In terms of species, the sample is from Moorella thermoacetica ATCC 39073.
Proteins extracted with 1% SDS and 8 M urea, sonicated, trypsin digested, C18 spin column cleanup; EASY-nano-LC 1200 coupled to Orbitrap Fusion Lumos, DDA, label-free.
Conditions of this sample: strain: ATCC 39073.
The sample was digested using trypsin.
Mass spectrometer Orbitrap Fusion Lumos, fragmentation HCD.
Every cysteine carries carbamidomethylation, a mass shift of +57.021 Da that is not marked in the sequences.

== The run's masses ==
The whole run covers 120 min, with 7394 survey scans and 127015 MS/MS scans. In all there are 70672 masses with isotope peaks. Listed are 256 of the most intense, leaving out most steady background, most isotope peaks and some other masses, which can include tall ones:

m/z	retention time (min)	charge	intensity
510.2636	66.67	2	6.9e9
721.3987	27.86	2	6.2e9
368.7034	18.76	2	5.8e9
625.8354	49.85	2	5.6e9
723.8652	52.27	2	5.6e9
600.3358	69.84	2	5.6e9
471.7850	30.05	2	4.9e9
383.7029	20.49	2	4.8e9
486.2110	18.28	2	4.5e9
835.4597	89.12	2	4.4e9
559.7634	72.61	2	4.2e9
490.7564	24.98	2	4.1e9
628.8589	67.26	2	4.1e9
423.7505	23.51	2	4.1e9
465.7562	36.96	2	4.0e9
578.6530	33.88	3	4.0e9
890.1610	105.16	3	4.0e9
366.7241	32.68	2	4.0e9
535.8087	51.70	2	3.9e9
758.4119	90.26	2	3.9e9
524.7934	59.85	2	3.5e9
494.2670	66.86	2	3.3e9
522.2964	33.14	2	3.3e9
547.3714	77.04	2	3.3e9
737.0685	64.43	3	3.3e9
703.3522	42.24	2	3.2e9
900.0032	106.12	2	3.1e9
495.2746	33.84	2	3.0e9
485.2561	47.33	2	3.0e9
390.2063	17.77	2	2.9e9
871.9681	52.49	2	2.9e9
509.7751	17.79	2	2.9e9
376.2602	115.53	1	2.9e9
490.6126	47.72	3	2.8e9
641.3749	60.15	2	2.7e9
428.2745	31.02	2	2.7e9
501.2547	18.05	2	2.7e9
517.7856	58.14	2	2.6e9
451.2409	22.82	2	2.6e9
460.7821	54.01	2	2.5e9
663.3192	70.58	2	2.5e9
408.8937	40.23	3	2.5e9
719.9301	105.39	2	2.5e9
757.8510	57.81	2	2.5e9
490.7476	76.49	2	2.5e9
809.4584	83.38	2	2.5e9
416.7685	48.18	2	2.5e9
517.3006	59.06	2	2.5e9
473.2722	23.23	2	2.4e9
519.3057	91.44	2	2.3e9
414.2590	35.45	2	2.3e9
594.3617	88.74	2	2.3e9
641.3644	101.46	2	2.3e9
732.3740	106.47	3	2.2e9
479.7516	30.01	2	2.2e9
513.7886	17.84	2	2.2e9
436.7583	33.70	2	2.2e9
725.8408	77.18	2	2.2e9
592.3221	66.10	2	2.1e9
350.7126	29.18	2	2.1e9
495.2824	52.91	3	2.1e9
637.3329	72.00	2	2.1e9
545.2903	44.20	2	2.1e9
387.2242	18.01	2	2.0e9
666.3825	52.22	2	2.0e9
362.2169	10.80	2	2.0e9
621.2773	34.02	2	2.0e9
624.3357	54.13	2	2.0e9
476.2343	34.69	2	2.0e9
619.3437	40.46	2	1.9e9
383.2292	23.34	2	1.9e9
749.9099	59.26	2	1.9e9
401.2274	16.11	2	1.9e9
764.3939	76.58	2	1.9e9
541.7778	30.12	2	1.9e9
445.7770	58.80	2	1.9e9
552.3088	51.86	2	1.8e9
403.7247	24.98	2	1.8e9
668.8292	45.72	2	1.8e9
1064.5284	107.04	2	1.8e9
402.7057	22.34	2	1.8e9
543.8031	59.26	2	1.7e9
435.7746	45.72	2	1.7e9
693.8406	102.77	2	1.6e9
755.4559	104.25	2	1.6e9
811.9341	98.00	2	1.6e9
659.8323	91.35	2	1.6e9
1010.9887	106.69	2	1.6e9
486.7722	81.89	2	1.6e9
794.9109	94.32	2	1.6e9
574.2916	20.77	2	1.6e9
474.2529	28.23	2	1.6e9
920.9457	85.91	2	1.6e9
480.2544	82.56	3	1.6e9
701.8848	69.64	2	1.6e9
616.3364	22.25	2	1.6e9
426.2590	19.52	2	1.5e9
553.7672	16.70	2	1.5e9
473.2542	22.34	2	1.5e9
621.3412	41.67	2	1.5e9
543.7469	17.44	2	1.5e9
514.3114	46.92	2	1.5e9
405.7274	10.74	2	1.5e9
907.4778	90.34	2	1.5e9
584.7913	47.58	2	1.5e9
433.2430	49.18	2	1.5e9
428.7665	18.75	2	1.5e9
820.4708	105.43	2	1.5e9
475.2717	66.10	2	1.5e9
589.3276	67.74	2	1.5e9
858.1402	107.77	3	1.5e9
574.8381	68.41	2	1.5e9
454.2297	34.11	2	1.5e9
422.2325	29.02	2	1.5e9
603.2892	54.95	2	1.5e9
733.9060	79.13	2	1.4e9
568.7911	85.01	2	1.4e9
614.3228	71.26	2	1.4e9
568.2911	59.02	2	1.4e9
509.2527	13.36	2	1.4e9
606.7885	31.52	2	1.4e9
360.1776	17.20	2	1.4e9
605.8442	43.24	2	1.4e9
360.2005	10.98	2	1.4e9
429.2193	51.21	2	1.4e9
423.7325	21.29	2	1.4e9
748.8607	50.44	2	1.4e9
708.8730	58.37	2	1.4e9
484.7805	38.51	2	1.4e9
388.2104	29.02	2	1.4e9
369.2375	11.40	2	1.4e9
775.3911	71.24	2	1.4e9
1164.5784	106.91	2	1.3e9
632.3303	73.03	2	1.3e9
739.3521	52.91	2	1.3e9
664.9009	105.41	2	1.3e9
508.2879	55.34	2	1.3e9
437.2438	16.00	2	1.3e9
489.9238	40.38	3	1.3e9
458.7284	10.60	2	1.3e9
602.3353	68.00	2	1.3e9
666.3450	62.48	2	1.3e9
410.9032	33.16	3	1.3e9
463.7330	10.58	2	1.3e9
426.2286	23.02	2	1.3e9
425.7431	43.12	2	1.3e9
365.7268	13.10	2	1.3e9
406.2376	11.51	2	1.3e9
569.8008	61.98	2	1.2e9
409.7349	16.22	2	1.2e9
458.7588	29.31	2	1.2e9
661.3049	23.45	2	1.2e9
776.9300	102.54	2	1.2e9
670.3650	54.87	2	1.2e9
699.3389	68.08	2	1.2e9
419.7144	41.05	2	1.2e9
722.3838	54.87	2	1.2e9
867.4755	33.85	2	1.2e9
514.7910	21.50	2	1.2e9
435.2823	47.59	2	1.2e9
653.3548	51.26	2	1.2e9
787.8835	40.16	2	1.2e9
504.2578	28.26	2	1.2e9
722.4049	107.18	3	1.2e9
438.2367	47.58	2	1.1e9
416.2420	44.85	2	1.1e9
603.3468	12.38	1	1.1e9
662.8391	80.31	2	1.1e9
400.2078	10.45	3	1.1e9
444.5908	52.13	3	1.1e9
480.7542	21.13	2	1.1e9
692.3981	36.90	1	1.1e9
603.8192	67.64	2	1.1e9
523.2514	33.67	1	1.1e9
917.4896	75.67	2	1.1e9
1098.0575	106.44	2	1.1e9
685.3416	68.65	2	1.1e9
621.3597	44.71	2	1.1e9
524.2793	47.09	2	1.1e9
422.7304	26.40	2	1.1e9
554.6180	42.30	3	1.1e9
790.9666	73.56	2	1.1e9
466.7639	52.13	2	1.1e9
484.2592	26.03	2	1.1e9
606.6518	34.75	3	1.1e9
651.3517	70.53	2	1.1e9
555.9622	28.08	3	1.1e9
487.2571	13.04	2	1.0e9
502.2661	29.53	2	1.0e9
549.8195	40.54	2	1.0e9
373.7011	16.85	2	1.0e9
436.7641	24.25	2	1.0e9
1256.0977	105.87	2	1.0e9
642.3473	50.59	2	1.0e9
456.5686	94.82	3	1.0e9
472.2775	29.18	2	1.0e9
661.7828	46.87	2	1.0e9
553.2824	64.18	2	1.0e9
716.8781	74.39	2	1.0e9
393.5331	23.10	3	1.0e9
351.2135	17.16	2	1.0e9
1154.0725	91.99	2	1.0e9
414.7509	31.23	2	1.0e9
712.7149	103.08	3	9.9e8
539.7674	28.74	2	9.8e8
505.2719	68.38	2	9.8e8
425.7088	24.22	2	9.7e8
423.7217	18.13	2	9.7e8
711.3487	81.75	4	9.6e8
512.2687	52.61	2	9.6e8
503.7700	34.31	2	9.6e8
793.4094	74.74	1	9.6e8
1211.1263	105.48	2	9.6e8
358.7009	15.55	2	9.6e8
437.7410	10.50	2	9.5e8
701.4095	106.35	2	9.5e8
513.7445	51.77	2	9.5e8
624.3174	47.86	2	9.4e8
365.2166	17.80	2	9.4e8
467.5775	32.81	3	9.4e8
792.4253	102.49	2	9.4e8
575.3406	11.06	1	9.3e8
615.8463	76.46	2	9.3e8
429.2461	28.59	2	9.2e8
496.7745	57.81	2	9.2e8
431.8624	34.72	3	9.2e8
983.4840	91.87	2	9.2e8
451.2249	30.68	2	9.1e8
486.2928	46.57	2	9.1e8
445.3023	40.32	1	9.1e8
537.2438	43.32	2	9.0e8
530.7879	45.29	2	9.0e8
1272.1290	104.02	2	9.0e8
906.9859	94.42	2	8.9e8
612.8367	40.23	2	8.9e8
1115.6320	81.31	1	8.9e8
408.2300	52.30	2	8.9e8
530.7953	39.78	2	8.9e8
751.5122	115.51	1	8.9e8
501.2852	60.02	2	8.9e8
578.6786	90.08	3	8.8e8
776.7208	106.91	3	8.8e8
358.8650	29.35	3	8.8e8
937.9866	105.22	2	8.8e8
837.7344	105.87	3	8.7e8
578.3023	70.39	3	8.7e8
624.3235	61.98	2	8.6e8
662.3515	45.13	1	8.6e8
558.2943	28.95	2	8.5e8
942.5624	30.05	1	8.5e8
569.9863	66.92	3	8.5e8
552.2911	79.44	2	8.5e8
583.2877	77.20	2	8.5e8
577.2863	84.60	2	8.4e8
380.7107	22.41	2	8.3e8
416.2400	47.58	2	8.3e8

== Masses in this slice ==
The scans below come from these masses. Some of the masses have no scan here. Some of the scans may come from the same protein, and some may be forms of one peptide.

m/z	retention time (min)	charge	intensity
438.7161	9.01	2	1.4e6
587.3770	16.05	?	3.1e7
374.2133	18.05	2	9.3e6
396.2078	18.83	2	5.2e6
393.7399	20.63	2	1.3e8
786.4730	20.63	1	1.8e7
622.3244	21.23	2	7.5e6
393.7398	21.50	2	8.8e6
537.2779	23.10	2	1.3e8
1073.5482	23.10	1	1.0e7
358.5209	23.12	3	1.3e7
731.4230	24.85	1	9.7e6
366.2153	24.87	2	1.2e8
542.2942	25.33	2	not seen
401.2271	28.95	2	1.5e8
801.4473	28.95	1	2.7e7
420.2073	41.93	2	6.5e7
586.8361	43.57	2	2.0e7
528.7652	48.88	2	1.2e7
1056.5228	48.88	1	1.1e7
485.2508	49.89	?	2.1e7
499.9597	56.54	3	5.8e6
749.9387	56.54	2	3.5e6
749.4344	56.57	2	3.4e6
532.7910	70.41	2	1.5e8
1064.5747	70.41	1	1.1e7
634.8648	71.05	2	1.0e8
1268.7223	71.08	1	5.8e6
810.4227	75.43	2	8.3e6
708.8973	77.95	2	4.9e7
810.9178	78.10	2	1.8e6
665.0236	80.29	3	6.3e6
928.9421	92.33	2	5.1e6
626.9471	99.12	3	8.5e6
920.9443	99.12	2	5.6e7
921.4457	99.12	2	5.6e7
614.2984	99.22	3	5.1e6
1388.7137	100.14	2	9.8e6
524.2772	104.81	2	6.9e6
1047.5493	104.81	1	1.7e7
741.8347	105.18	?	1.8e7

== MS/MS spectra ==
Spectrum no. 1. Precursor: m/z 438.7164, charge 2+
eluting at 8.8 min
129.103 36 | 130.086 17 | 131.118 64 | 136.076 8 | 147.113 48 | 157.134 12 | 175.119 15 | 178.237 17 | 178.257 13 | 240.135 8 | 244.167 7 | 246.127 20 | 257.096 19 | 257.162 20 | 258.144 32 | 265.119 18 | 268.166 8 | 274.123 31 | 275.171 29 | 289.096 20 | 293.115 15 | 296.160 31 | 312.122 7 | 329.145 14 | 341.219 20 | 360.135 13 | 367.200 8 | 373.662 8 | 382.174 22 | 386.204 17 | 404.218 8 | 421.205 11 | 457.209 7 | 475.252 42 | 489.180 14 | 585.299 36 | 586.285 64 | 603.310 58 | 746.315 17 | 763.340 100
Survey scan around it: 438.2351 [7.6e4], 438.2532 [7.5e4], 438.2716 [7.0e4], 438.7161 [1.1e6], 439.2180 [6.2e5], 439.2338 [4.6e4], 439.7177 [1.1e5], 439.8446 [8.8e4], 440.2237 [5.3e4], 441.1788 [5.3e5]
Matches:
1. LCQAEQK | almost certain, 99%
Interpreted peaks: y6 763.340; y5-NH3 586.285; y5 603.310; y1 147.113; y4 475.252; y5-H2O 585.299; y1-H2O 129.103; y2-NH3 258.144; b2 274.123; y2 275.171; y6²⁺ 382.174; y2-H2O 257.162; a2 246.127; int CQ 289.096; y1-NH3 130.086; y3-H2O 386.204; y6-NH3 746.315; int QAE 329.145; int CQA 360.135; y3 404.218; y6-NH3²⁺ 373.662

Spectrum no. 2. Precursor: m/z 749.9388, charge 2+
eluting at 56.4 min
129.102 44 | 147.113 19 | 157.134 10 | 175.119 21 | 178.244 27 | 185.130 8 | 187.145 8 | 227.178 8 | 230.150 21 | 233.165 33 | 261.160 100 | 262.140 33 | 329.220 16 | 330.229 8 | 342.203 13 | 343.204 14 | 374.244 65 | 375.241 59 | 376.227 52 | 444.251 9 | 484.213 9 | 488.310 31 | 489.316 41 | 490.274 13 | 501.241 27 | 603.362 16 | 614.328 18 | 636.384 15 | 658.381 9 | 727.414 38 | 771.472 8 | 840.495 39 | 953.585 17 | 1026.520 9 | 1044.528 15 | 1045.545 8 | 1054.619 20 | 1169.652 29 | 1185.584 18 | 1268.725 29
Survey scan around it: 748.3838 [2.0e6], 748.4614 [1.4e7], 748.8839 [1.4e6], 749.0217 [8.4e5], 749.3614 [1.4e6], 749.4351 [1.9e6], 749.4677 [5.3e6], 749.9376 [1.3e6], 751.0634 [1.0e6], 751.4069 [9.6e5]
Matches:
1. TKVDTLIIIPNDR at M+1 | almost certain, 99%
Interpreted peaks: y7 840.495; y6 727.414; y10 1169.652; y11 1268.725; y4 501.241; y1 175.119; b2 230.150; y9 1054.619; y5 614.328; y8 953.585; b3 329.220; b6 658.381; y4-NH3 484.213; b4 444.251; b7 771.472

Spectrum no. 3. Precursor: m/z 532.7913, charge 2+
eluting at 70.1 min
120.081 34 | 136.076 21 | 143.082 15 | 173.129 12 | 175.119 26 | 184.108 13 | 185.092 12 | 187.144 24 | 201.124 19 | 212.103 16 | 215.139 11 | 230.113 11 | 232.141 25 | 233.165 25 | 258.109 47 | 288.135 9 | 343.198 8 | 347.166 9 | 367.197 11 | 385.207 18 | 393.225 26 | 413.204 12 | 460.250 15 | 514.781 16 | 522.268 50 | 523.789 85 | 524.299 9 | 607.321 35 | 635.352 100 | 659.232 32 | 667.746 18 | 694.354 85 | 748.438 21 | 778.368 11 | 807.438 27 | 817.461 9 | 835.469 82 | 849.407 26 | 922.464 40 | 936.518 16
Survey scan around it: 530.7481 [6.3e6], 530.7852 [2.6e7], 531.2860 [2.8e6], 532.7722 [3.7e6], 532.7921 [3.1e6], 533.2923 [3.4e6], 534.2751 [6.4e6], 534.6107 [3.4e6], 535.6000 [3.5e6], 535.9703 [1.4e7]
Matches:
1. QTSILEAFR | almost certain, 99%
Interpreted peaks: y5 635.352; p-H2O²⁺ 523.789; y7 835.469; y4 522.268; immonium F 120.081; y1 175.119; y3 393.225; y6 748.438; int SI 201.124; y8 936.518; b2-H2O 212.103; y8-NH3²⁺ 460.250; b4-NH3 413.204; int SI-CO 173.129; b2 230.113; y7-H2O 817.461

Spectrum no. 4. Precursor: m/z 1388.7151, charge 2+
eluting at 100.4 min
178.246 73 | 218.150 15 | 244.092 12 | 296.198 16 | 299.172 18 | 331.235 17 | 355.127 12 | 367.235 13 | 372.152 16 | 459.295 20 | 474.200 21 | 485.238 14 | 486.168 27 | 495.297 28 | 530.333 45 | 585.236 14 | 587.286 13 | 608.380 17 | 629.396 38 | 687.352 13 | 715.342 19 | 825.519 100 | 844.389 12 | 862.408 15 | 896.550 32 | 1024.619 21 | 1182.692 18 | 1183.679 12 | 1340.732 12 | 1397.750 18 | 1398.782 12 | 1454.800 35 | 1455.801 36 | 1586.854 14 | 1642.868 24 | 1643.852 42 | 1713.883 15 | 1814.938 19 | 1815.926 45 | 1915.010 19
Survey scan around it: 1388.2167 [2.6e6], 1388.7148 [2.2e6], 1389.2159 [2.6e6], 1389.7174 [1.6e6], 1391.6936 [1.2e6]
Matches:
1. LQGADMVFVTAGMGGGTGTGAAPVVAQIAK at M+1 | almost certain, 99%
Interpreted peaks: y8 825.519; y21 M+1 1815.926; y5 530.333; y6 629.396; y17 M+1 1455.801; y17 1454.800; y9 896.550; y19 1642.868; y11 1024.619; y4 459.295; y21 1814.938; b7 715.342; b3 299.172; y13 1182.692; y16 1397.750; int PVVAQI 608.380; y3 331.235; int QGAD 372.152; int PVV 296.198; b8 862.408; y2 218.150; y20 1713.883; b5 485.238; a7 687.352; int APVV 367.235; int GAD 244.092; b8-H2O 844.389; y15 1340.732

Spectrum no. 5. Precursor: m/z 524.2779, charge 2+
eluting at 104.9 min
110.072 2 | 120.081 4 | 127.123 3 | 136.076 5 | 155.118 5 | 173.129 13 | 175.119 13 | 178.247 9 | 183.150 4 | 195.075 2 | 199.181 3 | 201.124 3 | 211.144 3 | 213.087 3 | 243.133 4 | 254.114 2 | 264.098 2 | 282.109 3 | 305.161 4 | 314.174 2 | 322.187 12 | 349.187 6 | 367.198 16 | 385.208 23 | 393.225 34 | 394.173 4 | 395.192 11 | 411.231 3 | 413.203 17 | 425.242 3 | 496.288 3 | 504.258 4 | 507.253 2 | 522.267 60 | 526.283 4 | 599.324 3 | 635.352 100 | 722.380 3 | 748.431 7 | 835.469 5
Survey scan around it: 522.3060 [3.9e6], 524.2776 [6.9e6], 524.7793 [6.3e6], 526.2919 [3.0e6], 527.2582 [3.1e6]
Relative to scan 3, this peptide measures about 17.03 Da lighter. Recurring here: that scan's y1, y3, y4, y5, y6 and y7. Shifted by that mass: scan 3's b2 to 213.087.
Matches:
1. [-17.0265]-QTSILEAFR | almost certain, 99%
Interpreted peaks: y5 635.352; y4 522.267; y3 393.225; a4 385.208; b4 413.203; y1 175.119; int SI-CO 173.129; y2 322.187; b4-H2O 395.192; y6 748.431; y7 835.469; immonium F 120.081; b5 526.283; int LE 243.133; y4-H2O 504.258; y2-NH3 305.161; int SI 201.124; b2 213.087; b3-H2O 282.109; int LEA 314.174; b2-H2O 195.075

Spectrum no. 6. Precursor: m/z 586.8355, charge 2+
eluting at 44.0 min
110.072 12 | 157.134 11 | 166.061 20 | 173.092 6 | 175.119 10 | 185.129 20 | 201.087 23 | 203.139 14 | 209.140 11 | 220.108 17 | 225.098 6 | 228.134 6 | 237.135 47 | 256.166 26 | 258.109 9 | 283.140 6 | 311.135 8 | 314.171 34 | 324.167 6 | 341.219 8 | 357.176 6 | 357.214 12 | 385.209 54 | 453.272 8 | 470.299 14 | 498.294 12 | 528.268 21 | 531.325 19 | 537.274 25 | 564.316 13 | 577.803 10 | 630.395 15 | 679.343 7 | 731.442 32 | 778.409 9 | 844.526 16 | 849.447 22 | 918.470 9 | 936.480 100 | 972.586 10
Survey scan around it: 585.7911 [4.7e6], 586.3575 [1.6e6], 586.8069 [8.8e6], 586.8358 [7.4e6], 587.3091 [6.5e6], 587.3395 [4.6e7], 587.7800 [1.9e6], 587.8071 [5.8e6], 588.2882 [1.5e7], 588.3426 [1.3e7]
Matches:
1. EAGALTVGVVTR | almost certain, 99%
Interpreted peaks: y7 731.442; int VGV 256.166; b2 201.087; y5 531.325; y8 844.526; y6 630.395; int TVGV 357.214; y10 972.586; y1 175.119; b3 258.109; b4-H2O 311.135; a2 173.092

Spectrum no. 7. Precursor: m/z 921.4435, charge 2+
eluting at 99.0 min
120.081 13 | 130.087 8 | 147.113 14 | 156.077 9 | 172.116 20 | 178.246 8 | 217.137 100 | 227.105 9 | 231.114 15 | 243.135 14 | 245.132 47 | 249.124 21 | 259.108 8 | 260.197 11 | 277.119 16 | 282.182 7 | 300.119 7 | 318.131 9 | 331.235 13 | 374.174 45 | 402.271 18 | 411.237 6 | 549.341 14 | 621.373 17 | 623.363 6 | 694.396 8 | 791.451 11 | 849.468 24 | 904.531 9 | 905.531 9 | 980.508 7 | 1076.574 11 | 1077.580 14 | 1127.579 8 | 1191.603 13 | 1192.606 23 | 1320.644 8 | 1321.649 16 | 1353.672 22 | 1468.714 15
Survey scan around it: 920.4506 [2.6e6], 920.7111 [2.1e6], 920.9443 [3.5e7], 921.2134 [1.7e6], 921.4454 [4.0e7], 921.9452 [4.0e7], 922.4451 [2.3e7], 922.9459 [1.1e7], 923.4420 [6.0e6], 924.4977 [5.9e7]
Matches:
1. MLEFEDGDLNQFAAIK at M+1 | almost certain, 99%
Interpreted peaks: a2 217.137; b2 245.132; b3 374.174; y11 M+1 1192.606; int EF-CO 249.124; y4 402.271; y12 M+1 1321.649; int EF 277.119; y1 147.113; y5 549.341; y10 M+1 1077.580; int LE 243.135; y11 1191.603; immonium F 120.081; y3 331.235; y2 260.197; y10 1076.574; y8 M+1 905.531; y8 904.531; int EF-H2O 259.108; y12 1320.644; y1-NH3 130.087

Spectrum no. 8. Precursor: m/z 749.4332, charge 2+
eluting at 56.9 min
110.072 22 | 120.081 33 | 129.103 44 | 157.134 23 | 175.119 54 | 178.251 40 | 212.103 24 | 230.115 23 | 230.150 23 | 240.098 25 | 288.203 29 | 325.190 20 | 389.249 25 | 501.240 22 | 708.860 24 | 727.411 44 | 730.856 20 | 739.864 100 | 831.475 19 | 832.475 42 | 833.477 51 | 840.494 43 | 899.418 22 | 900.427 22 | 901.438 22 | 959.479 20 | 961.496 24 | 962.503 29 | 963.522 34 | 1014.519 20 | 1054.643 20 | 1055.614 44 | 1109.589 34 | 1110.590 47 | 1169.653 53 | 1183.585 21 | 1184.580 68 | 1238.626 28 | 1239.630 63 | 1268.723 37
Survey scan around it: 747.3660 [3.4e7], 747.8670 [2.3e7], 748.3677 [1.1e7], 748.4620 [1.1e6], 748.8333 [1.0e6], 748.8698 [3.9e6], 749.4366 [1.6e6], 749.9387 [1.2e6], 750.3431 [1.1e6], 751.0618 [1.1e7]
Matches:
1. TKVDTLIIIPNDR | almost certain, 99%
Interpreted peaks: y1 175.119; y10 1169.653; y6 727.411; y7 840.494; y11 1268.723; b2 230.150; y4 501.240; int IPN 325.190

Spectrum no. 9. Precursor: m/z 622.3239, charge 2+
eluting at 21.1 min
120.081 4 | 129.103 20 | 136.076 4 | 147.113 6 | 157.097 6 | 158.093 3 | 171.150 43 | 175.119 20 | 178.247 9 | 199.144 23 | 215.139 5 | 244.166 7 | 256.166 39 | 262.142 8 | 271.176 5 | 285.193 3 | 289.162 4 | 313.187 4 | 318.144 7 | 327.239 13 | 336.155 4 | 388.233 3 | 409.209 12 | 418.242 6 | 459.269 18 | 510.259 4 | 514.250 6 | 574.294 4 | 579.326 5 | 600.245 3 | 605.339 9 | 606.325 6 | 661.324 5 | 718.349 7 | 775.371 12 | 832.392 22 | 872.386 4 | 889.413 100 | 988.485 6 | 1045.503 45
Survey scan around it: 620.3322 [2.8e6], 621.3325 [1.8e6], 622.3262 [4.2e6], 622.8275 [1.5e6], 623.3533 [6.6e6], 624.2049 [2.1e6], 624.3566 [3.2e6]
Matches:
1. VVGVGGGGSN[+0.9840]AVNR | almost certain, 99%
Interpreted peaks: y10 889.413; y12 1045.503; a2 171.150; b3 256.166; b2 199.144; y9 832.392; int VG-CO 129.103; y1 175.119; y4 459.269; y8 775.371; y7 718.349; y11 988.485; int VG 157.097; y12-H2O²⁺ 514.250; y6 661.324; y10-NH3 872.386; int VGVG 313.187; y2 289.162; y5 574.294; y3 388.233; y1-NH3 158.093

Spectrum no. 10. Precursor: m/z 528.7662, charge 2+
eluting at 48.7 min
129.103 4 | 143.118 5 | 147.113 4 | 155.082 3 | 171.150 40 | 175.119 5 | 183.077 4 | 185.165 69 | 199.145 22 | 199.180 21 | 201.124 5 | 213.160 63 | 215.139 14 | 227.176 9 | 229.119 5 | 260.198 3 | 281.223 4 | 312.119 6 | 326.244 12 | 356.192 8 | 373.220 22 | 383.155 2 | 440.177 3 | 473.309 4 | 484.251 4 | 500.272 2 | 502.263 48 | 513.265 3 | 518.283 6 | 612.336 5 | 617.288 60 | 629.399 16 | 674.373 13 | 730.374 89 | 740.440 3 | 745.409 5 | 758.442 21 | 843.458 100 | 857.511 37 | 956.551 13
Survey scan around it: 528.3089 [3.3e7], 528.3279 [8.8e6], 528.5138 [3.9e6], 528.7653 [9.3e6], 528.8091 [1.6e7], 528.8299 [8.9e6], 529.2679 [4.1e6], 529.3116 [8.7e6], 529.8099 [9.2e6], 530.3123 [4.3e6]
Matches:
1. [-17.0265]-QAEAGVEELK | highly likely, 90%
Interpreted peaks: y6 674.373; y4 518.283; b3 312.119; y7 745.409; y1 147.113; y1-H2O 129.103; b2 183.077; b5 440.177; a2 155.082; y2 260.198; b4 383.155; y4-H2O 500.272
Probably co-isolated: VLILDEPTR (2+, m/z 528.31): y1 175.119; b2 213.160; b3 326.244; y3 373.220; y4 502.263; y5 617.288; y6 730.374; y7 843.458

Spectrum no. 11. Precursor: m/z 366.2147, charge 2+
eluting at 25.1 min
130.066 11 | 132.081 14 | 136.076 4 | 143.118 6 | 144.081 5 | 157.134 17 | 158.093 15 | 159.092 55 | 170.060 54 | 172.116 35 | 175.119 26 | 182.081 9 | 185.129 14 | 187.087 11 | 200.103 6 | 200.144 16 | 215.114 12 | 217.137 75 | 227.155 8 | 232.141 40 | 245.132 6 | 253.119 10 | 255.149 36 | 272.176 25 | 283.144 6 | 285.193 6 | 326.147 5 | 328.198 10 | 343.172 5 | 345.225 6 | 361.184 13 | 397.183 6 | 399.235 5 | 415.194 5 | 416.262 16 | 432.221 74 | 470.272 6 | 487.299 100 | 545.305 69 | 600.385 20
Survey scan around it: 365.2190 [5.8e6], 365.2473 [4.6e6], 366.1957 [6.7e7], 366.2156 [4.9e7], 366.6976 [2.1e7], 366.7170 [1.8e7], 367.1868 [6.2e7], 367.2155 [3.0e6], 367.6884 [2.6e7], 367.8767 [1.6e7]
Matches:
1. MIAAGLR | almost certain, 98%
Interpreted peaks: y5 487.299; a2 217.137; y1 175.119; y6 600.385; y4 416.262; y1-NH3 158.093; y3-NH3 328.198; b2 245.132; y3 345.225; y5-NH3 470.272; int AAG 200.103; y4-NH3 399.235

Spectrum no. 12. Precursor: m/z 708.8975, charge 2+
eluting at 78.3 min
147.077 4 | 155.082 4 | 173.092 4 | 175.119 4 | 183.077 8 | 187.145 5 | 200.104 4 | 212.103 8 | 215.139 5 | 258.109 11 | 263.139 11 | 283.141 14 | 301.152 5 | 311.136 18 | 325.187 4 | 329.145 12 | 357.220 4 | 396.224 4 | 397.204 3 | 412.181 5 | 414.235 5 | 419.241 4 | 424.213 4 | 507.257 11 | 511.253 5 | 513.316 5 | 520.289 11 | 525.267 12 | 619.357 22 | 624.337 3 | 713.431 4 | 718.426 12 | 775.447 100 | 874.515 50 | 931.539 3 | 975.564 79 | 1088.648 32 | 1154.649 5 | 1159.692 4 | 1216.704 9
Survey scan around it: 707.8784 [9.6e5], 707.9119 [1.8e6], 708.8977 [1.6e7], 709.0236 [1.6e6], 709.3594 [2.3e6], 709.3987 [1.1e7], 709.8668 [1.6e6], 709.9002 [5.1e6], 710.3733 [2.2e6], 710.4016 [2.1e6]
Compared with scan 6, the neutral mass is about 244.12 Da heavier. The peaks in common include scan 6's b3. Moved by the same mass: that scan's y1 to 419.241 (y3 here), y5 to 775.447 (y7 here), y6 to 874.515 (y8 here), y7 to 975.564 (y9 here), y8 to 1088.648 (y10 here).
Matches:
1. EAGALTVGVVTRPF | almost certain, 99%
Interpreted peaks: y7 775.447; y9 975.564; y8 874.515; y10 1088.648; y5 619.357; b4-H2O 311.136; b4 329.145; y6 718.426; b6-H2O 525.267; y2 263.139; y4 520.289; b3 258.109; y12 1216.704; b2-H2O 183.077; a4 301.152; int LT 215.139; b12 1154.649; int LT-CO 187.145; a2 173.092; y11 1159.692; y3 419.241; int AGA 200.104; b7-H2O 624.337

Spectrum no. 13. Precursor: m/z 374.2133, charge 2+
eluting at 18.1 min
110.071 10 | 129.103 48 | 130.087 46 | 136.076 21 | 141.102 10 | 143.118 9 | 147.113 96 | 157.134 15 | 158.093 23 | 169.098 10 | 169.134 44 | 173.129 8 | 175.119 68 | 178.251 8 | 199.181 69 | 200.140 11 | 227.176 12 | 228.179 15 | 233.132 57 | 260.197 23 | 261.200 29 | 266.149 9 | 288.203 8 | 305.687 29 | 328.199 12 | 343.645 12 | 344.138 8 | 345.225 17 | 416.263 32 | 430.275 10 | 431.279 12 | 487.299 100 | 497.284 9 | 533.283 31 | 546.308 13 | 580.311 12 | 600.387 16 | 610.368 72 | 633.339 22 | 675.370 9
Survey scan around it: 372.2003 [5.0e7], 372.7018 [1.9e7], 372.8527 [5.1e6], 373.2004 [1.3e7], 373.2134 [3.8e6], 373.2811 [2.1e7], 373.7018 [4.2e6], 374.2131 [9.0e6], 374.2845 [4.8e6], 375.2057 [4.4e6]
Against scan 11, this peptide measures about 16.00 Da heavier. The peaks in common include that scan's y1, y3, y4, y5 and y6.
Matches:
1. M[+15.9949]IAAGLR | almost certain, 99%
Interpreted peaks: y5 487.299; y1 175.119; a2 233.132; y4 416.263; y1-NH3 158.093; y3 345.225; y6 600.387; y3-NH3 328.199; y2 288.203

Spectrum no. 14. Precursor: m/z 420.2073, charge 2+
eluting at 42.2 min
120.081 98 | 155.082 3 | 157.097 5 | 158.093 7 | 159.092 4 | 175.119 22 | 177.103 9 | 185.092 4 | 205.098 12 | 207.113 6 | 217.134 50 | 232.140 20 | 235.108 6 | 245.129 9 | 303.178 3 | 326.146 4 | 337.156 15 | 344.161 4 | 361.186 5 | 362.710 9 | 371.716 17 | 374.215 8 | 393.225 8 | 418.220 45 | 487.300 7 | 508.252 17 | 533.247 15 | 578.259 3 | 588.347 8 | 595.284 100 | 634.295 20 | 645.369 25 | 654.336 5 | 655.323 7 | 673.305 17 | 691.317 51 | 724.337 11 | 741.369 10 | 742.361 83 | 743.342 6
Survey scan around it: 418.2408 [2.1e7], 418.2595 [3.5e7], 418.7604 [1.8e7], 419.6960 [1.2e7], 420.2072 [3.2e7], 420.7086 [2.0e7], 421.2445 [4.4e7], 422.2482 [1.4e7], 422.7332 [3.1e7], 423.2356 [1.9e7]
Matches:
1. PFSFEGR | almost certain, 99%
Interpreted peaks: y5 595.284; immonium F 120.081; a2 217.134; y1 175.119; y2 232.140; y4 508.252; y6-H2O 724.337; b2 245.129; y1-NH3 158.093; int FS 235.108; int FS-CO 207.113; y3 361.186; y5-NH3 578.259

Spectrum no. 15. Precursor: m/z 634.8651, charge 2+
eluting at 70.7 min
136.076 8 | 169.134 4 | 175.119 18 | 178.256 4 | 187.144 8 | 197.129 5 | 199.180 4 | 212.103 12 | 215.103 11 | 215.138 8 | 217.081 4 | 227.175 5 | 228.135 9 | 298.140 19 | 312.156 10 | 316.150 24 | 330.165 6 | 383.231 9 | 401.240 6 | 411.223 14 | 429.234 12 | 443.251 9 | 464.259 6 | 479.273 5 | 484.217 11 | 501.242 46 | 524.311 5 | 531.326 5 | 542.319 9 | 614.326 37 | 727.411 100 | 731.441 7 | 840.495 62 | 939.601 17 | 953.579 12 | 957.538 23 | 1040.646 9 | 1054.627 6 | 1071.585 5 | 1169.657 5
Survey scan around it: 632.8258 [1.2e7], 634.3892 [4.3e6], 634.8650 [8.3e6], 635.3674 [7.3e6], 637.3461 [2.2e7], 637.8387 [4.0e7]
Relative to scan 8, this peptide measures about 229.14 Da lighter. The peaks in common include scan 8's y1, y4, y6, y7 and y10.
Matches:
1. VDTLIIIPNDR | almost certain, 99%
Interpreted peaks: y6 727.411; y7 840.495; y4 501.242; y5 614.326; b3 316.150; b3-H2O 298.140; y1 175.119; b4-H2O 411.223; b4 429.234; y8 953.579; int PN 212.103; y4-NH3 484.217; b2 215.103; int DTL-H2O 312.156; int DTLI 443.251; b5 542.319; int TL 215.138; int TL-CO 187.144; a4 401.240; y9 1054.627; int DTL 330.165; int LI 227.175; y10 1169.657; int TL-H2O 197.129; b5-H2O 524.311; int LI-CO 199.180; int DT 217.081

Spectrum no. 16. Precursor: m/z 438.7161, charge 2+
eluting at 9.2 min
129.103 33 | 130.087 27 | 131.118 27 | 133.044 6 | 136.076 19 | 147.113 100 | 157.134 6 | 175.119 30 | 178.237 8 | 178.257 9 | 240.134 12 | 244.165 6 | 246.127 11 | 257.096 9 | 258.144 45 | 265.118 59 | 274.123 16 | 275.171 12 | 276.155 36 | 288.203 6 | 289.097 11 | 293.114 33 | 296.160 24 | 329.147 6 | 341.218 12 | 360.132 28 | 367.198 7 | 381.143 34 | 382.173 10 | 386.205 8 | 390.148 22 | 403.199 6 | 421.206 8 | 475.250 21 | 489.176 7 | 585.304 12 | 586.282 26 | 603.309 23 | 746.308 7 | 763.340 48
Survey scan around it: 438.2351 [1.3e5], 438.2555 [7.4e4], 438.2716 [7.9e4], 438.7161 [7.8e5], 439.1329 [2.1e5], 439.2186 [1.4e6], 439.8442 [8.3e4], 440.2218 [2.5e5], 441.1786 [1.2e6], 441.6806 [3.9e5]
Same precursor as scan 1 and at about the same time. Shared peaks include that scan's b2, y1, y2, y4, y5, y6 and y6²⁺.
Matches:
1. LCQAEQK | almost certain, 99%
Interpreted peaks: y1 147.113; y6 763.340; y2-NH3 258.144; y1-H2O 129.103; int CQA 360.132; y1-NH3 130.087; y5-NH3 586.282; y5 603.309; y4 475.250; b2 274.123; y5-H2O 585.304; y2 275.171; a2 246.127; int CQ 289.097; y6²⁺ 382.173; y3-H2O 386.205; int CQAE 489.176; y6-NH3 746.308; int QAE 329.147; immonium C(cam) 133.044

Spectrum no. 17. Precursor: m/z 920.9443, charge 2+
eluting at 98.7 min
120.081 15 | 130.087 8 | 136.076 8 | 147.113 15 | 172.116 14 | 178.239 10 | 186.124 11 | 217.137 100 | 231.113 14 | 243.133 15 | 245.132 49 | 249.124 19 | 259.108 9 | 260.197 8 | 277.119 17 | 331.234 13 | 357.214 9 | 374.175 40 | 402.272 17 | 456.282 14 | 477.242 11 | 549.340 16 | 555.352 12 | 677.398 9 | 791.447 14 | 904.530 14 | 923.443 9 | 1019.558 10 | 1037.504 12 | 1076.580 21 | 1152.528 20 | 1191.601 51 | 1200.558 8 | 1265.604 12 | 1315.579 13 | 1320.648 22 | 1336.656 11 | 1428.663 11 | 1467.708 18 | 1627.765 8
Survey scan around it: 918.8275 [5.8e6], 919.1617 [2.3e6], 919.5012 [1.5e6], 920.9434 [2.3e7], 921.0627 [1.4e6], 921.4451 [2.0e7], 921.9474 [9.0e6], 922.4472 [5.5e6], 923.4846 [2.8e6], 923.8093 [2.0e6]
Matches:
1. MLEFEDGDLNQFAAIK | almost certain, 99%
Interpreted peaks: a2 217.137; y11 1191.601; b2 245.132; b3 374.175; y12 1320.648; y10 1076.580; int EF-CO 249.124; y13 1467.708; y4 402.272; int EF 277.119; y5 549.340; y1 147.113; immonium F 120.081; int LE 243.133; y7 791.447; y8 904.530; y3 331.234; y9 1019.558; y6 677.398; int EF-H2O 259.108; y2 260.197; y1-NH3 130.087
Probably co-isolated: NVGSFAIDNFEAVGTSGR (2+, m/z 920.94): y5 477.242; y10 1037.504; y11 1152.528; y13 1336.656; y16 1627.765

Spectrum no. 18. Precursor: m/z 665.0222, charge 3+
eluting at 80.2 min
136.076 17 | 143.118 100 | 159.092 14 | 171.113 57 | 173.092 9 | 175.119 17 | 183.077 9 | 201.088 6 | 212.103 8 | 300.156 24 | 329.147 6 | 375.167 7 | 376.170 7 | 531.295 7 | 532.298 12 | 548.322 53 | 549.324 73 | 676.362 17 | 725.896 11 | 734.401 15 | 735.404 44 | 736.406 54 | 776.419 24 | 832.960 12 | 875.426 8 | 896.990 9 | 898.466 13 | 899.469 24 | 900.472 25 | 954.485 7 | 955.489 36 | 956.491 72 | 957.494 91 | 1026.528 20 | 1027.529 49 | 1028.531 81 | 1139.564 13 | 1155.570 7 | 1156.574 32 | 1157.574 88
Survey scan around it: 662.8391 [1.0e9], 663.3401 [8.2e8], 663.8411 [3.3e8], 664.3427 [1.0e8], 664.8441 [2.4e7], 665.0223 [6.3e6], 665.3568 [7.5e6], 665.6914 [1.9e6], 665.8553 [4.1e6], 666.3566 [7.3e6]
Matches:
1. EAGALTVGVVTRPFSFEGR | highly likely, 90%
Interpreted peaks: y14²⁺ 776.419; y1 175.119; y12²⁺ 676.362; b15-H2O²⁺ 734.401; y15²⁺ 832.960; y13²⁺ 725.896; b2-H2O 183.077; y17²⁺ 896.990; a2 173.092; b2 201.088; b4 329.147

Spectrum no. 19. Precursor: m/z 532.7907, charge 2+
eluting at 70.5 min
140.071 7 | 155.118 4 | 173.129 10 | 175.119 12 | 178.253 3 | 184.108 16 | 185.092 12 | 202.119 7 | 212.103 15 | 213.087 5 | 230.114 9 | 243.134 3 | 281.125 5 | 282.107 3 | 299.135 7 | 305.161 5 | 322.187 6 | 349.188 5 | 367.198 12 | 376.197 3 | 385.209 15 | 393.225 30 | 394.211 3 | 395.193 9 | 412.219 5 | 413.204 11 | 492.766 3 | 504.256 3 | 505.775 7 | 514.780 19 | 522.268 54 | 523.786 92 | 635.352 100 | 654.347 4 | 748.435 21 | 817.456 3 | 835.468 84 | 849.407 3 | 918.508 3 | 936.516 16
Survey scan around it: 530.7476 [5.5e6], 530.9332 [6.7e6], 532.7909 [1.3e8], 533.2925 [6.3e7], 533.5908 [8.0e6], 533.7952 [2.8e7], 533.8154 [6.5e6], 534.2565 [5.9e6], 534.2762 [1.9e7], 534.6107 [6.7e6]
The same precursor as scan 3 and at about the same time. Recurring here: scan 3's b2, y1, y3, y4, y5, y6, y7 and y8.
Matches:
1. QTSILEAFR | almost certain, 99%
Interpreted peaks: y5 635.352; p-H2O²⁺ 523.786; y7 835.468; y4 522.268; y3 393.225; y6 748.435; y8 936.516; b2-H2O 212.103; y1 175.119; b4-NH3 413.204; b2 230.114; a2 202.119; b3-H2O 299.135; y2 322.187; y2-NH3 305.161; b4-H2O 412.219; b2-NH3 213.087; b6-H2O 654.347; y8-H2O 918.508; y3-NH3 376.197; y4-H2O 504.256; y7-H2O 817.456; int LE 243.134

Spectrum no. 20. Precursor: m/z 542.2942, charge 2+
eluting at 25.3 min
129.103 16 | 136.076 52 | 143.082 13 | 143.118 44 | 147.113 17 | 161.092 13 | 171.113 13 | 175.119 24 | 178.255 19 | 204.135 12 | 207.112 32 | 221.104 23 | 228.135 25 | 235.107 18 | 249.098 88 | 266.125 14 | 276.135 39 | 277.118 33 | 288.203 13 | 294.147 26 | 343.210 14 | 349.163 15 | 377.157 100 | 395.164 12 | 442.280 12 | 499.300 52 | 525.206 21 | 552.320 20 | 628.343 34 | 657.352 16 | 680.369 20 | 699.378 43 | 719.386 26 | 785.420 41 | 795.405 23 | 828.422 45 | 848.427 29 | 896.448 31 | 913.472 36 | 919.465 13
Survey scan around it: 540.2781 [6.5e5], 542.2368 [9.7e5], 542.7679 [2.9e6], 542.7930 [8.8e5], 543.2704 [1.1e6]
Matches:
1. GLGAGANPEIGK | almost certain, 99%
Interpreted peaks: a2 143.118; y8 785.420; y10 913.472; y10-NH3 896.448; b3 228.135; y1 147.113; y1-H2O 129.103; y6 657.352; b2 171.113; b11-H2O 919.465; y2 204.135

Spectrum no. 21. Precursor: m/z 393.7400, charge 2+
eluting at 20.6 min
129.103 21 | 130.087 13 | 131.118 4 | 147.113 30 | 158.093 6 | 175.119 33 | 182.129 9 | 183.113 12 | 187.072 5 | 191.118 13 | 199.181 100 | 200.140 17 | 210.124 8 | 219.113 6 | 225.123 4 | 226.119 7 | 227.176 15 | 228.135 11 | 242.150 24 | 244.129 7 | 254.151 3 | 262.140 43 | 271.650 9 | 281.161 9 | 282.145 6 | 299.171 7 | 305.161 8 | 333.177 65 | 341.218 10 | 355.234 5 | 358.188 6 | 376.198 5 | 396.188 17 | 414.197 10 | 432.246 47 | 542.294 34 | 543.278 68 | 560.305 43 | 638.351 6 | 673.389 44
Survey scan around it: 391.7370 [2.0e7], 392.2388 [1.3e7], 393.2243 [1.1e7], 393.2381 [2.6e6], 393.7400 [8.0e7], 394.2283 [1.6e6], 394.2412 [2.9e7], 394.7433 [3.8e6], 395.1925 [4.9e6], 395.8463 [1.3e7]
Matches:
1. LLQVADK | almost certain, 99%
Interpreted peaks: a2 199.181; y5-NH3 543.278; y3 333.177; y4 432.246; y6 673.389; y2 262.140; y5 560.305; y5-H2O 542.294; y1 147.113; int LQ 242.150; y1-H2O 129.103; int QV-CO 200.140; b2 227.176; y1-NH3 130.087; int QV 228.135; int QVAD 414.197; int LQV 341.218; y5-H2O²⁺ 271.650; y2-H2O 244.129; int QVA 299.171; int AD 187.072; b3 355.234

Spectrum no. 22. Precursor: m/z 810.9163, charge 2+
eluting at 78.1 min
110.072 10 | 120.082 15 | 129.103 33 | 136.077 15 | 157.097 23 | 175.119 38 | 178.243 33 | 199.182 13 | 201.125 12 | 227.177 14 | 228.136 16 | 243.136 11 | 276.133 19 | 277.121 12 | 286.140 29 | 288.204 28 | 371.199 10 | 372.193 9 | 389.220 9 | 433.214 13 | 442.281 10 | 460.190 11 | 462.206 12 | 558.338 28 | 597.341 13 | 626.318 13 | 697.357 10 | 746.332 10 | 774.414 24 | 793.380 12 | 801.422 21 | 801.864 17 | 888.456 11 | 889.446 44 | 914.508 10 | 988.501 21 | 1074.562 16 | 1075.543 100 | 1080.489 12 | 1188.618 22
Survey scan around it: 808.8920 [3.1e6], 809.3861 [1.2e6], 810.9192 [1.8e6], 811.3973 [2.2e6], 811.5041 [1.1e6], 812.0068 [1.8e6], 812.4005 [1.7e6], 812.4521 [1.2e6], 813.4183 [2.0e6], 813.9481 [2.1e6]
Matches:
1. GVEFISVN[+0.9840]TDAQALR | almost certain, 98%
Interpreted peaks: y10 1075.543; y8 889.446; y1 175.119; a2 129.103; b3 286.140; y5 558.338; y2 288.204; y7 774.414; b2 157.097; y11 1188.618; y9 988.501; immonium F 120.082; b4 433.214; int EF 277.121; int IS 201.125

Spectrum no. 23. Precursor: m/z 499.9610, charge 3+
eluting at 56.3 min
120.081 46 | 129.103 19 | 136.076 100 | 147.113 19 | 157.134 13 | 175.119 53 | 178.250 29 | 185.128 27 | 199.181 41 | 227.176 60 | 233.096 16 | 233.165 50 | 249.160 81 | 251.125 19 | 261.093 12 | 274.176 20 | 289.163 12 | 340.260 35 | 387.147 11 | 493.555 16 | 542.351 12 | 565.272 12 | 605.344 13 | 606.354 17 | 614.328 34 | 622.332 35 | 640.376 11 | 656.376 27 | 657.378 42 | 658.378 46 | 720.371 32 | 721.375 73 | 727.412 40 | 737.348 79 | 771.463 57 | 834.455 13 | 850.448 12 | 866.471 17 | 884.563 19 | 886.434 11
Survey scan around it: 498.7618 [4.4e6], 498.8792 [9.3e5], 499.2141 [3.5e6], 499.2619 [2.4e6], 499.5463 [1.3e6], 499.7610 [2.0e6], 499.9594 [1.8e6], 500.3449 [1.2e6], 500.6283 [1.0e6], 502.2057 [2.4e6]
Compared with scan 15, the neutral mass is about 229.15 Da heavier. Recurring here: that scan's y1, y5 and y6. Moved by the same mass: scan 15's b4 to 658.378 (b6 here), b5 to 771.463 (b7 here).
Matches:
1. TKVDTLIIIPNDR | highly likely, 90%
Interpreted peaks: b7 771.463; y1 175.119; b6 658.378; y6 727.412; int LII 340.260; y5 614.328; y4²⁺ 251.125

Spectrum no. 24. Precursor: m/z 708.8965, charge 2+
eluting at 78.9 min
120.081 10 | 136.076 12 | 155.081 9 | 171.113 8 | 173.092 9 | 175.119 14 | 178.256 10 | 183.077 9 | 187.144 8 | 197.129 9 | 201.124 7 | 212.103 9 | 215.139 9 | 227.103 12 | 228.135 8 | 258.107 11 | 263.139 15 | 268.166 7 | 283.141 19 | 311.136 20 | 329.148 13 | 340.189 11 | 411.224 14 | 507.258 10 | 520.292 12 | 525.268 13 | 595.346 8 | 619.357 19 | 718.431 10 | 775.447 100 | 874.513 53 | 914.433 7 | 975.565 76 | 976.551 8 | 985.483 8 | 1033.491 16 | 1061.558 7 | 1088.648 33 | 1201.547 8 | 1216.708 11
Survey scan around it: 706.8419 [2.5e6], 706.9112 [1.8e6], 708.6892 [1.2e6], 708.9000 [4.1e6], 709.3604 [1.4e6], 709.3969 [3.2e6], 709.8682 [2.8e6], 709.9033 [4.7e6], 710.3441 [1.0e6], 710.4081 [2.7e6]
The same precursor as scan 12. Recurring here: scan 12's y4, y5, y6, y7, y8, y9, y10 and y12.
Matches:
1. EAGALTVGVVTRPF | almost certain, 99%
Interpreted peaks: y7 775.447; y9 975.565; y8 874.513; y10 1088.648; b4-H2O 311.136; y5 619.357; y2 263.139; b6-H2O 525.268; b4 329.148; y4 520.292; y12 1216.708; b3 258.107; y6 718.431; immonium F 120.081; int LT 215.139; b2-H2O 183.077; a2 173.092; int LT-H2O 197.129; int LT-CO 187.144; int TV 201.124

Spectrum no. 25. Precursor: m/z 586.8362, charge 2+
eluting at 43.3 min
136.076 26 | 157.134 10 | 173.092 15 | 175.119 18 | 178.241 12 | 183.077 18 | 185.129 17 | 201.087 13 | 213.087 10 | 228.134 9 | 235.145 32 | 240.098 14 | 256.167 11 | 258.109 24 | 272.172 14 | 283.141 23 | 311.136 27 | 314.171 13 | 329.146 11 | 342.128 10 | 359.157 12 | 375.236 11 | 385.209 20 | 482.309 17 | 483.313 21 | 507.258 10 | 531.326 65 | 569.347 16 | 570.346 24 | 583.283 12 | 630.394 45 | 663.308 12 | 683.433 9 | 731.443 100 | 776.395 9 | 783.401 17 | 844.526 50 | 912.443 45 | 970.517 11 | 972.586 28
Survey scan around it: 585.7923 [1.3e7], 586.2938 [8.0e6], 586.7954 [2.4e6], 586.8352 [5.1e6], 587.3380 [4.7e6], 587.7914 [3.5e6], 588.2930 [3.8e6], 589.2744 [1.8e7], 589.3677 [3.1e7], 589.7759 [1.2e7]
Same precursor as scan 6. The peaks in common include scan 6's b2, b3, y1, y5, y6, y7, y8 and y10.
Matches:
1. EAGALTVGVVTR | almost certain, 99%
Interpreted peaks: y7 731.443; y5 531.326; y8 844.526; y6 630.394; y10 972.586; b4-H2O 311.136; b3 258.109; y1 175.119; b2-H2O 183.077; int AL 185.129; a2 173.092; b3-H2O 240.098; b2 201.087; int VGV 256.167; b4 329.146; y3 375.236; int AL-CO 157.134

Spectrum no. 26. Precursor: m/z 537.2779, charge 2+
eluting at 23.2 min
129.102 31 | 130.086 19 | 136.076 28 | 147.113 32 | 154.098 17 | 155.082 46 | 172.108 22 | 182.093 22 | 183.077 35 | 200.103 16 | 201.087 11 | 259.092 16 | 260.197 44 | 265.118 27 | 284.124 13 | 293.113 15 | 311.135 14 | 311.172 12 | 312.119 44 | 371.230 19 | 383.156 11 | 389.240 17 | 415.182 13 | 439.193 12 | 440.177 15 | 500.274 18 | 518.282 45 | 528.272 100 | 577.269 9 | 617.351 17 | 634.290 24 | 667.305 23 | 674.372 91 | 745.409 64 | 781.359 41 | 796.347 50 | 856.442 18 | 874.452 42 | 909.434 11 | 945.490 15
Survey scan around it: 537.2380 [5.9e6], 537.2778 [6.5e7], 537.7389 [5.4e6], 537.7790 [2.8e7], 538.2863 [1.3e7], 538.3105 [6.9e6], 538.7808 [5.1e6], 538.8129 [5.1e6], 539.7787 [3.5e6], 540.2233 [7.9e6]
Against scan 10, this peptide measures about 17.02 Da heavier. The peaks in common include that scan's y1, y2, y4, y6 and y7. Shifted by that mass: scan 10's b2 to 200.103.
Matches:
1. QAEAGVEELK | almost certain, 99%
Interpreted peaks: p-H2O²⁺ 528.272; y6 674.372; y7 745.409; b8-H2O 796.347; y4 518.282; b3-NH3 312.119; y2 260.197; y8 874.452; b2-NH3 183.077; y1 147.113; y1-H2O 129.102; b7-H2O 667.305; b2-H2O 182.093; a2 172.108; y3-H2O 371.230; y1-NH3 130.086; y4-H2O 500.274; y8-H2O 856.442; y3 389.240; y5 617.351; int EE 259.092; b2 200.103; b5-NH3 440.177; y9 945.490; b3-H2O 311.135; int GVEE 415.182; b5-H2O 439.193; int AE 201.087; b9-H2O 909.434; b4-NH3 383.156

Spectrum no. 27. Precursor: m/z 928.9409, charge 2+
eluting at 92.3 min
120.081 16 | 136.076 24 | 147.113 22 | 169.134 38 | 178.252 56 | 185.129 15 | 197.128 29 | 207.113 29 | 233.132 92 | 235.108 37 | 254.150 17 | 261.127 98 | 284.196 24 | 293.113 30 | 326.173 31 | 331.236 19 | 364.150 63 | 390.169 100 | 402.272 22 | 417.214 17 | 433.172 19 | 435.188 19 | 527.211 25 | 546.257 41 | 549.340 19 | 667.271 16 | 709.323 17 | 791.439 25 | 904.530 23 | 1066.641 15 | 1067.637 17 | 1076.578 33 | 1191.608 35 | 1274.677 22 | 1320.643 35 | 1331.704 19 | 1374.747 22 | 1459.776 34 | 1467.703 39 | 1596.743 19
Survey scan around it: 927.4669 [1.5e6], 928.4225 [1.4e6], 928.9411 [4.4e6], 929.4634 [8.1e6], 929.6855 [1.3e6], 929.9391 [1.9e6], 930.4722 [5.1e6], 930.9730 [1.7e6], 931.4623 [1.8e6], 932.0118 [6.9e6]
Relative to scan 17, this peptide measures about 15.99 Da heavier. The peaks in common include that scan's y4, y5, y7, y8, y10, y11, y12 and y13. Moved by the same mass: that scan's b2 to 261.127, b3 to 390.169.
Matches:
1. M[+15.9949]LEFEDGDLNQFAAIK | almost certain, 99%
Interpreted peaks: b3 390.169; b2 261.127; a2 233.132; y13 1467.703; y12 1320.643; y11 1191.608; y10 1076.578; b3-CH4SO 326.173; b2-CH4SO 197.128; y7 791.439; y8 904.530; y4 402.272; y1 147.113; y3 331.236; y5 549.340; y14 1596.743; immonium F 120.081; int AI 185.129

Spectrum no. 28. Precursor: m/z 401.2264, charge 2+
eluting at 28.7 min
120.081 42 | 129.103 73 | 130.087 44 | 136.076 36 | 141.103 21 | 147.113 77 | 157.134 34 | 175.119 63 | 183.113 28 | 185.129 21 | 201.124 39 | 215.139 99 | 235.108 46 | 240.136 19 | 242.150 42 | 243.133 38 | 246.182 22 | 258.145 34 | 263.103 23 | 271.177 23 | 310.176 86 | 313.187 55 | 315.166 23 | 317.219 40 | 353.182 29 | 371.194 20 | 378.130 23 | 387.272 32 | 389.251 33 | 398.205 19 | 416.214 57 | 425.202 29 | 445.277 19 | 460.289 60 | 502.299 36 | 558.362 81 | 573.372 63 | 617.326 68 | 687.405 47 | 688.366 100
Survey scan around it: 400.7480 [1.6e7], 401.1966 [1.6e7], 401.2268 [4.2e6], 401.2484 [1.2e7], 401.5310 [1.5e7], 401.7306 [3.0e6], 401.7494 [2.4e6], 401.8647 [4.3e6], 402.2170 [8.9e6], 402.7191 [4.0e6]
Matches:
1. IADDVLR | almost certain, 99%
Interpreted peaks: y6 688.366; y5 617.326; y1 175.119; y4 502.299; a2 157.134; y3 387.272; y2-NH3 271.177; b2 185.129

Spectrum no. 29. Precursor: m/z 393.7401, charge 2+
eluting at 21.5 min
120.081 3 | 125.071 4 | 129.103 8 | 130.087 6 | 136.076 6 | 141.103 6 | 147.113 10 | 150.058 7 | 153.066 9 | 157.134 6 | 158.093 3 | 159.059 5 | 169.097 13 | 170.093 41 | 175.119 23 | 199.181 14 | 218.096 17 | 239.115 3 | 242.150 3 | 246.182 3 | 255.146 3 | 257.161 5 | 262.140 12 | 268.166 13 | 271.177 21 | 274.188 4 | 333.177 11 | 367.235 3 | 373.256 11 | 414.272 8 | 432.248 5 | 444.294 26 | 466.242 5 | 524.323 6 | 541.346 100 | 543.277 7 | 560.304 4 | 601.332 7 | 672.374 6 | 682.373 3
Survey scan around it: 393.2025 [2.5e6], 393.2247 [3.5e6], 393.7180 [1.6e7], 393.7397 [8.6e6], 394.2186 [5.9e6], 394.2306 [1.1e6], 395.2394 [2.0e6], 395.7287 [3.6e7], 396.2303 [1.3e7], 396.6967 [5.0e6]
The same precursor as scan 21. The peaks in common include that scan's y1, y2, y3, y4 and y5.
Matches:
1. LLQVADK | almost certain, 98%
Interpreted peaks: a2 199.181; y2 262.140; y3 333.177; y1 147.113; y1-H2O 129.103; y5-NH3 543.277; y1-NH3 130.087; y4 432.248; y5 560.304

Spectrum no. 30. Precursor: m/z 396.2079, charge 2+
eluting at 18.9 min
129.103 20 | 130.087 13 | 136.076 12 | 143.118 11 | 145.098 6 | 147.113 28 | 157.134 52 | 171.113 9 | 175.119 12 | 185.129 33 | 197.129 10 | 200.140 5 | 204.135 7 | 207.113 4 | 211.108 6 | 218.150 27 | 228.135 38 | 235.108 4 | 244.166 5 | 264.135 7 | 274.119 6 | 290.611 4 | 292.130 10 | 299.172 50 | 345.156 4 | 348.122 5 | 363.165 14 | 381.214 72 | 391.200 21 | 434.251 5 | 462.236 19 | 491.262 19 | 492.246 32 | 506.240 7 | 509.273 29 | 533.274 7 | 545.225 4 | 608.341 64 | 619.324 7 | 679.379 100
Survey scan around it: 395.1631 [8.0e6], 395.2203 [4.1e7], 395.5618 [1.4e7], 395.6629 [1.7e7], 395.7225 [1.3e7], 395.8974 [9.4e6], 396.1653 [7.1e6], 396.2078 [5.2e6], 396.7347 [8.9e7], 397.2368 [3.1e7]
Matches: none found

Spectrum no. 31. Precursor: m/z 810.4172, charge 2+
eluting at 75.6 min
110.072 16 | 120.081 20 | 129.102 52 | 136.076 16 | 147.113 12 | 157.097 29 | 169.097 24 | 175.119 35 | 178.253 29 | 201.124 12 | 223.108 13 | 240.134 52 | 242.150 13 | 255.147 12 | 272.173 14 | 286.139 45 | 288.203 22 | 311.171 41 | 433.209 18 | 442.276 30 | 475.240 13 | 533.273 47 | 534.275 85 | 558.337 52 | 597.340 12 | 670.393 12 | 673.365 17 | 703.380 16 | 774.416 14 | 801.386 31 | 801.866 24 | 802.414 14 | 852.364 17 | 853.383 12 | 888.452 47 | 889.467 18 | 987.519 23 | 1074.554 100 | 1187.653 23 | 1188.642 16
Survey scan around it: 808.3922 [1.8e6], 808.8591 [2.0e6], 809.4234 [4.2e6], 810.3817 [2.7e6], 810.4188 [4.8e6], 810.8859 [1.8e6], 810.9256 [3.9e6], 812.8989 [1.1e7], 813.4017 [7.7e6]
Compared with scan 22, the neutral mass is about 1.00 Da lighter. Recurring here: that scan's b2, b3, b4, y1, y2, y5 and y7. Moved by the same mass: scan 22's y8 to 888.452, y9 to 987.519, y10 to 1074.554.
Matches:
1. GVEFISVNTDAQALR | highly likely, 90%
Interpreted peaks: y10 1074.554; a2 129.102; y5 558.337; y8 888.452; b3 286.139; y1 175.119; b2 157.097; y9 987.519; y11 1187.653; y2 288.203; immonium F 120.081; b4 433.209; y6 673.365; y7 774.416; int IS 201.124

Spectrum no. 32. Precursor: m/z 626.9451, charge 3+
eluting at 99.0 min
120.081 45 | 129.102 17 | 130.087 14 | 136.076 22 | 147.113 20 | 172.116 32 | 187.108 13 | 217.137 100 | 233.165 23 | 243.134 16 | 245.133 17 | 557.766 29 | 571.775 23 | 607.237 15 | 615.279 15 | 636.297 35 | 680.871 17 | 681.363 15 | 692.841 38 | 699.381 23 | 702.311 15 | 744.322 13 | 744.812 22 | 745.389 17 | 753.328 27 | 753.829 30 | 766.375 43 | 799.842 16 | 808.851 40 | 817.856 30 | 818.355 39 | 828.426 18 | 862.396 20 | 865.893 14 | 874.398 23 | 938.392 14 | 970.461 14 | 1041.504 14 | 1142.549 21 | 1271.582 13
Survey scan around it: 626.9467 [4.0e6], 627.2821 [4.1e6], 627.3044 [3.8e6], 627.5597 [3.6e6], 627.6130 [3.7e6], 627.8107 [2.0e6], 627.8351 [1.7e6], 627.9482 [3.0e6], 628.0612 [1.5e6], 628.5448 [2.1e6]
Matches:
1. MLEFEDGDLNQFAAIK + a calcium ion in place of two protons (+37.947 Da) (site open) | about even, 40%
Interpreted peaks: a2 217.137; immonium F 120.081; y14-H2O²⁺ 808.851; y14²⁺ M+1 818.355; y13²⁺ M+1 753.829; y14²⁺ 817.856; y10²⁺ 557.766; y13²⁺ 753.328; y15²⁺ 874.398; y1 147.113; b2 245.133; y1-H2O 129.102; int LE 243.134; y11²⁺ 615.279; y15-NH3²⁺ 865.893; y1-NH3 130.087

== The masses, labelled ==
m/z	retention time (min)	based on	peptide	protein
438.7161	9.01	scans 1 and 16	LCQAEQK	ftsZ
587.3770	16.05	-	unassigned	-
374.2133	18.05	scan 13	M[+15.9949]IAAGLR	ftsZ
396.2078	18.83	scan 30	unassigned	-
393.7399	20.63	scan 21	LLQVADK	ftsZ
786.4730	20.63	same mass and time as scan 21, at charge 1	LLQVADK	ftsZ
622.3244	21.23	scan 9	VVGVGGGGSN[+0.9840]AVNR	ftsZ
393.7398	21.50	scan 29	LLQVADK	ftsZ
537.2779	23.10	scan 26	QAEAGVEELK	ftsZ
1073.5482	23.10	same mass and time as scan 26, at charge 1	QAEAGVEELK	ftsZ
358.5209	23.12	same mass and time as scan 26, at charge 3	QAEAGVEELK	ftsZ
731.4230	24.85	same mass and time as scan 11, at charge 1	MIAAGLR	ftsZ
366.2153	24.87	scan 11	MIAAGLR	ftsZ
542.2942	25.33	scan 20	GLGAGANPEIGK	ftsZ
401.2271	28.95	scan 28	IADDVLR	ftsZ
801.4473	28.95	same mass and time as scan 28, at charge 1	IADDVLR	ftsZ
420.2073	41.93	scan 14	PFSFEGR	ftsZ
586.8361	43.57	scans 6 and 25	EAGALTVGVVTR	ftsZ
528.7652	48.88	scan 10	[-17.0265]-QAEAGVEELK	ftsZ
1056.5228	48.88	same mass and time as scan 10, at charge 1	[-17.0265]-QAEAGVEELK	ftsZ
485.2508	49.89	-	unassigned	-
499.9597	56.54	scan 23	TKVDTLIIIPNDR	ftsZ
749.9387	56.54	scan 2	TKVDTLIIIPNDR at M+1	ftsZ
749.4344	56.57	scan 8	TKVDTLIIIPNDR	ftsZ
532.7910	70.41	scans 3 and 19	QTSILEAFR	ftsZ
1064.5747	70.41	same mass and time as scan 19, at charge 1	QTSILEAFR	ftsZ
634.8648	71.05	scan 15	VDTLIIIPNDR	ftsZ
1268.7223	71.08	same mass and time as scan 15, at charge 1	VDTLIIIPNDR	ftsZ
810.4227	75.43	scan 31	GVEFISVNTDAQALR	ftsZ
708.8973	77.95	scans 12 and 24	EAGALTVGVVTRPF	ftsZ
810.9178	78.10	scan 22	GVEFISVN[+0.9840]TDAQALR	ftsZ
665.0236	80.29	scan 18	EAGALTVGVVTRPFSFEGR	ftsZ
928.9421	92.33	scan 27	M[+15.9949]LEFEDGDLNQFAAIK	ftsZ
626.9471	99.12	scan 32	MLEFEDGDLNQFAAIK plus a calcium ion in place of two protons (+37.947 Da), site not determined (only a guess)	ftsZ, if the peptide is right
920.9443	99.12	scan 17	MLEFEDGDLNQFAAIK	ftsZ
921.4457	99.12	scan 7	MLEFEDGDLNQFAAIK at M+1	ftsZ
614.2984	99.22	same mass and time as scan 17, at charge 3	MLEFEDGDLNQFAAIK	ftsZ
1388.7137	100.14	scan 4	LQGADMVFVTAGMGGGTGTGAAPVVAQIAK at M+1	ftsZ
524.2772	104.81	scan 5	[-17.0265]-QTSILEAFR	ftsZ
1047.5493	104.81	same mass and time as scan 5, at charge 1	[-17.0265]-QTSILEAFR	ftsZ
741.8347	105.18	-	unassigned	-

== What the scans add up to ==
- Scans 1, 2, 3, 4, 5, 6, 7, 8, 9, 10, 11, 12, 13, 14, 15, 16, 17, 18, 19, 20, 21, 22, 23, 24, 25, 26, 27, 28, 29 and 31: 17 peptides of Cell division protein FtsZ (ftsZ, Q2RK72). These scans cover residues 1-59, 69-80, 94-142 and 147-192 of its 355 residues. Scan 32 may belong here too.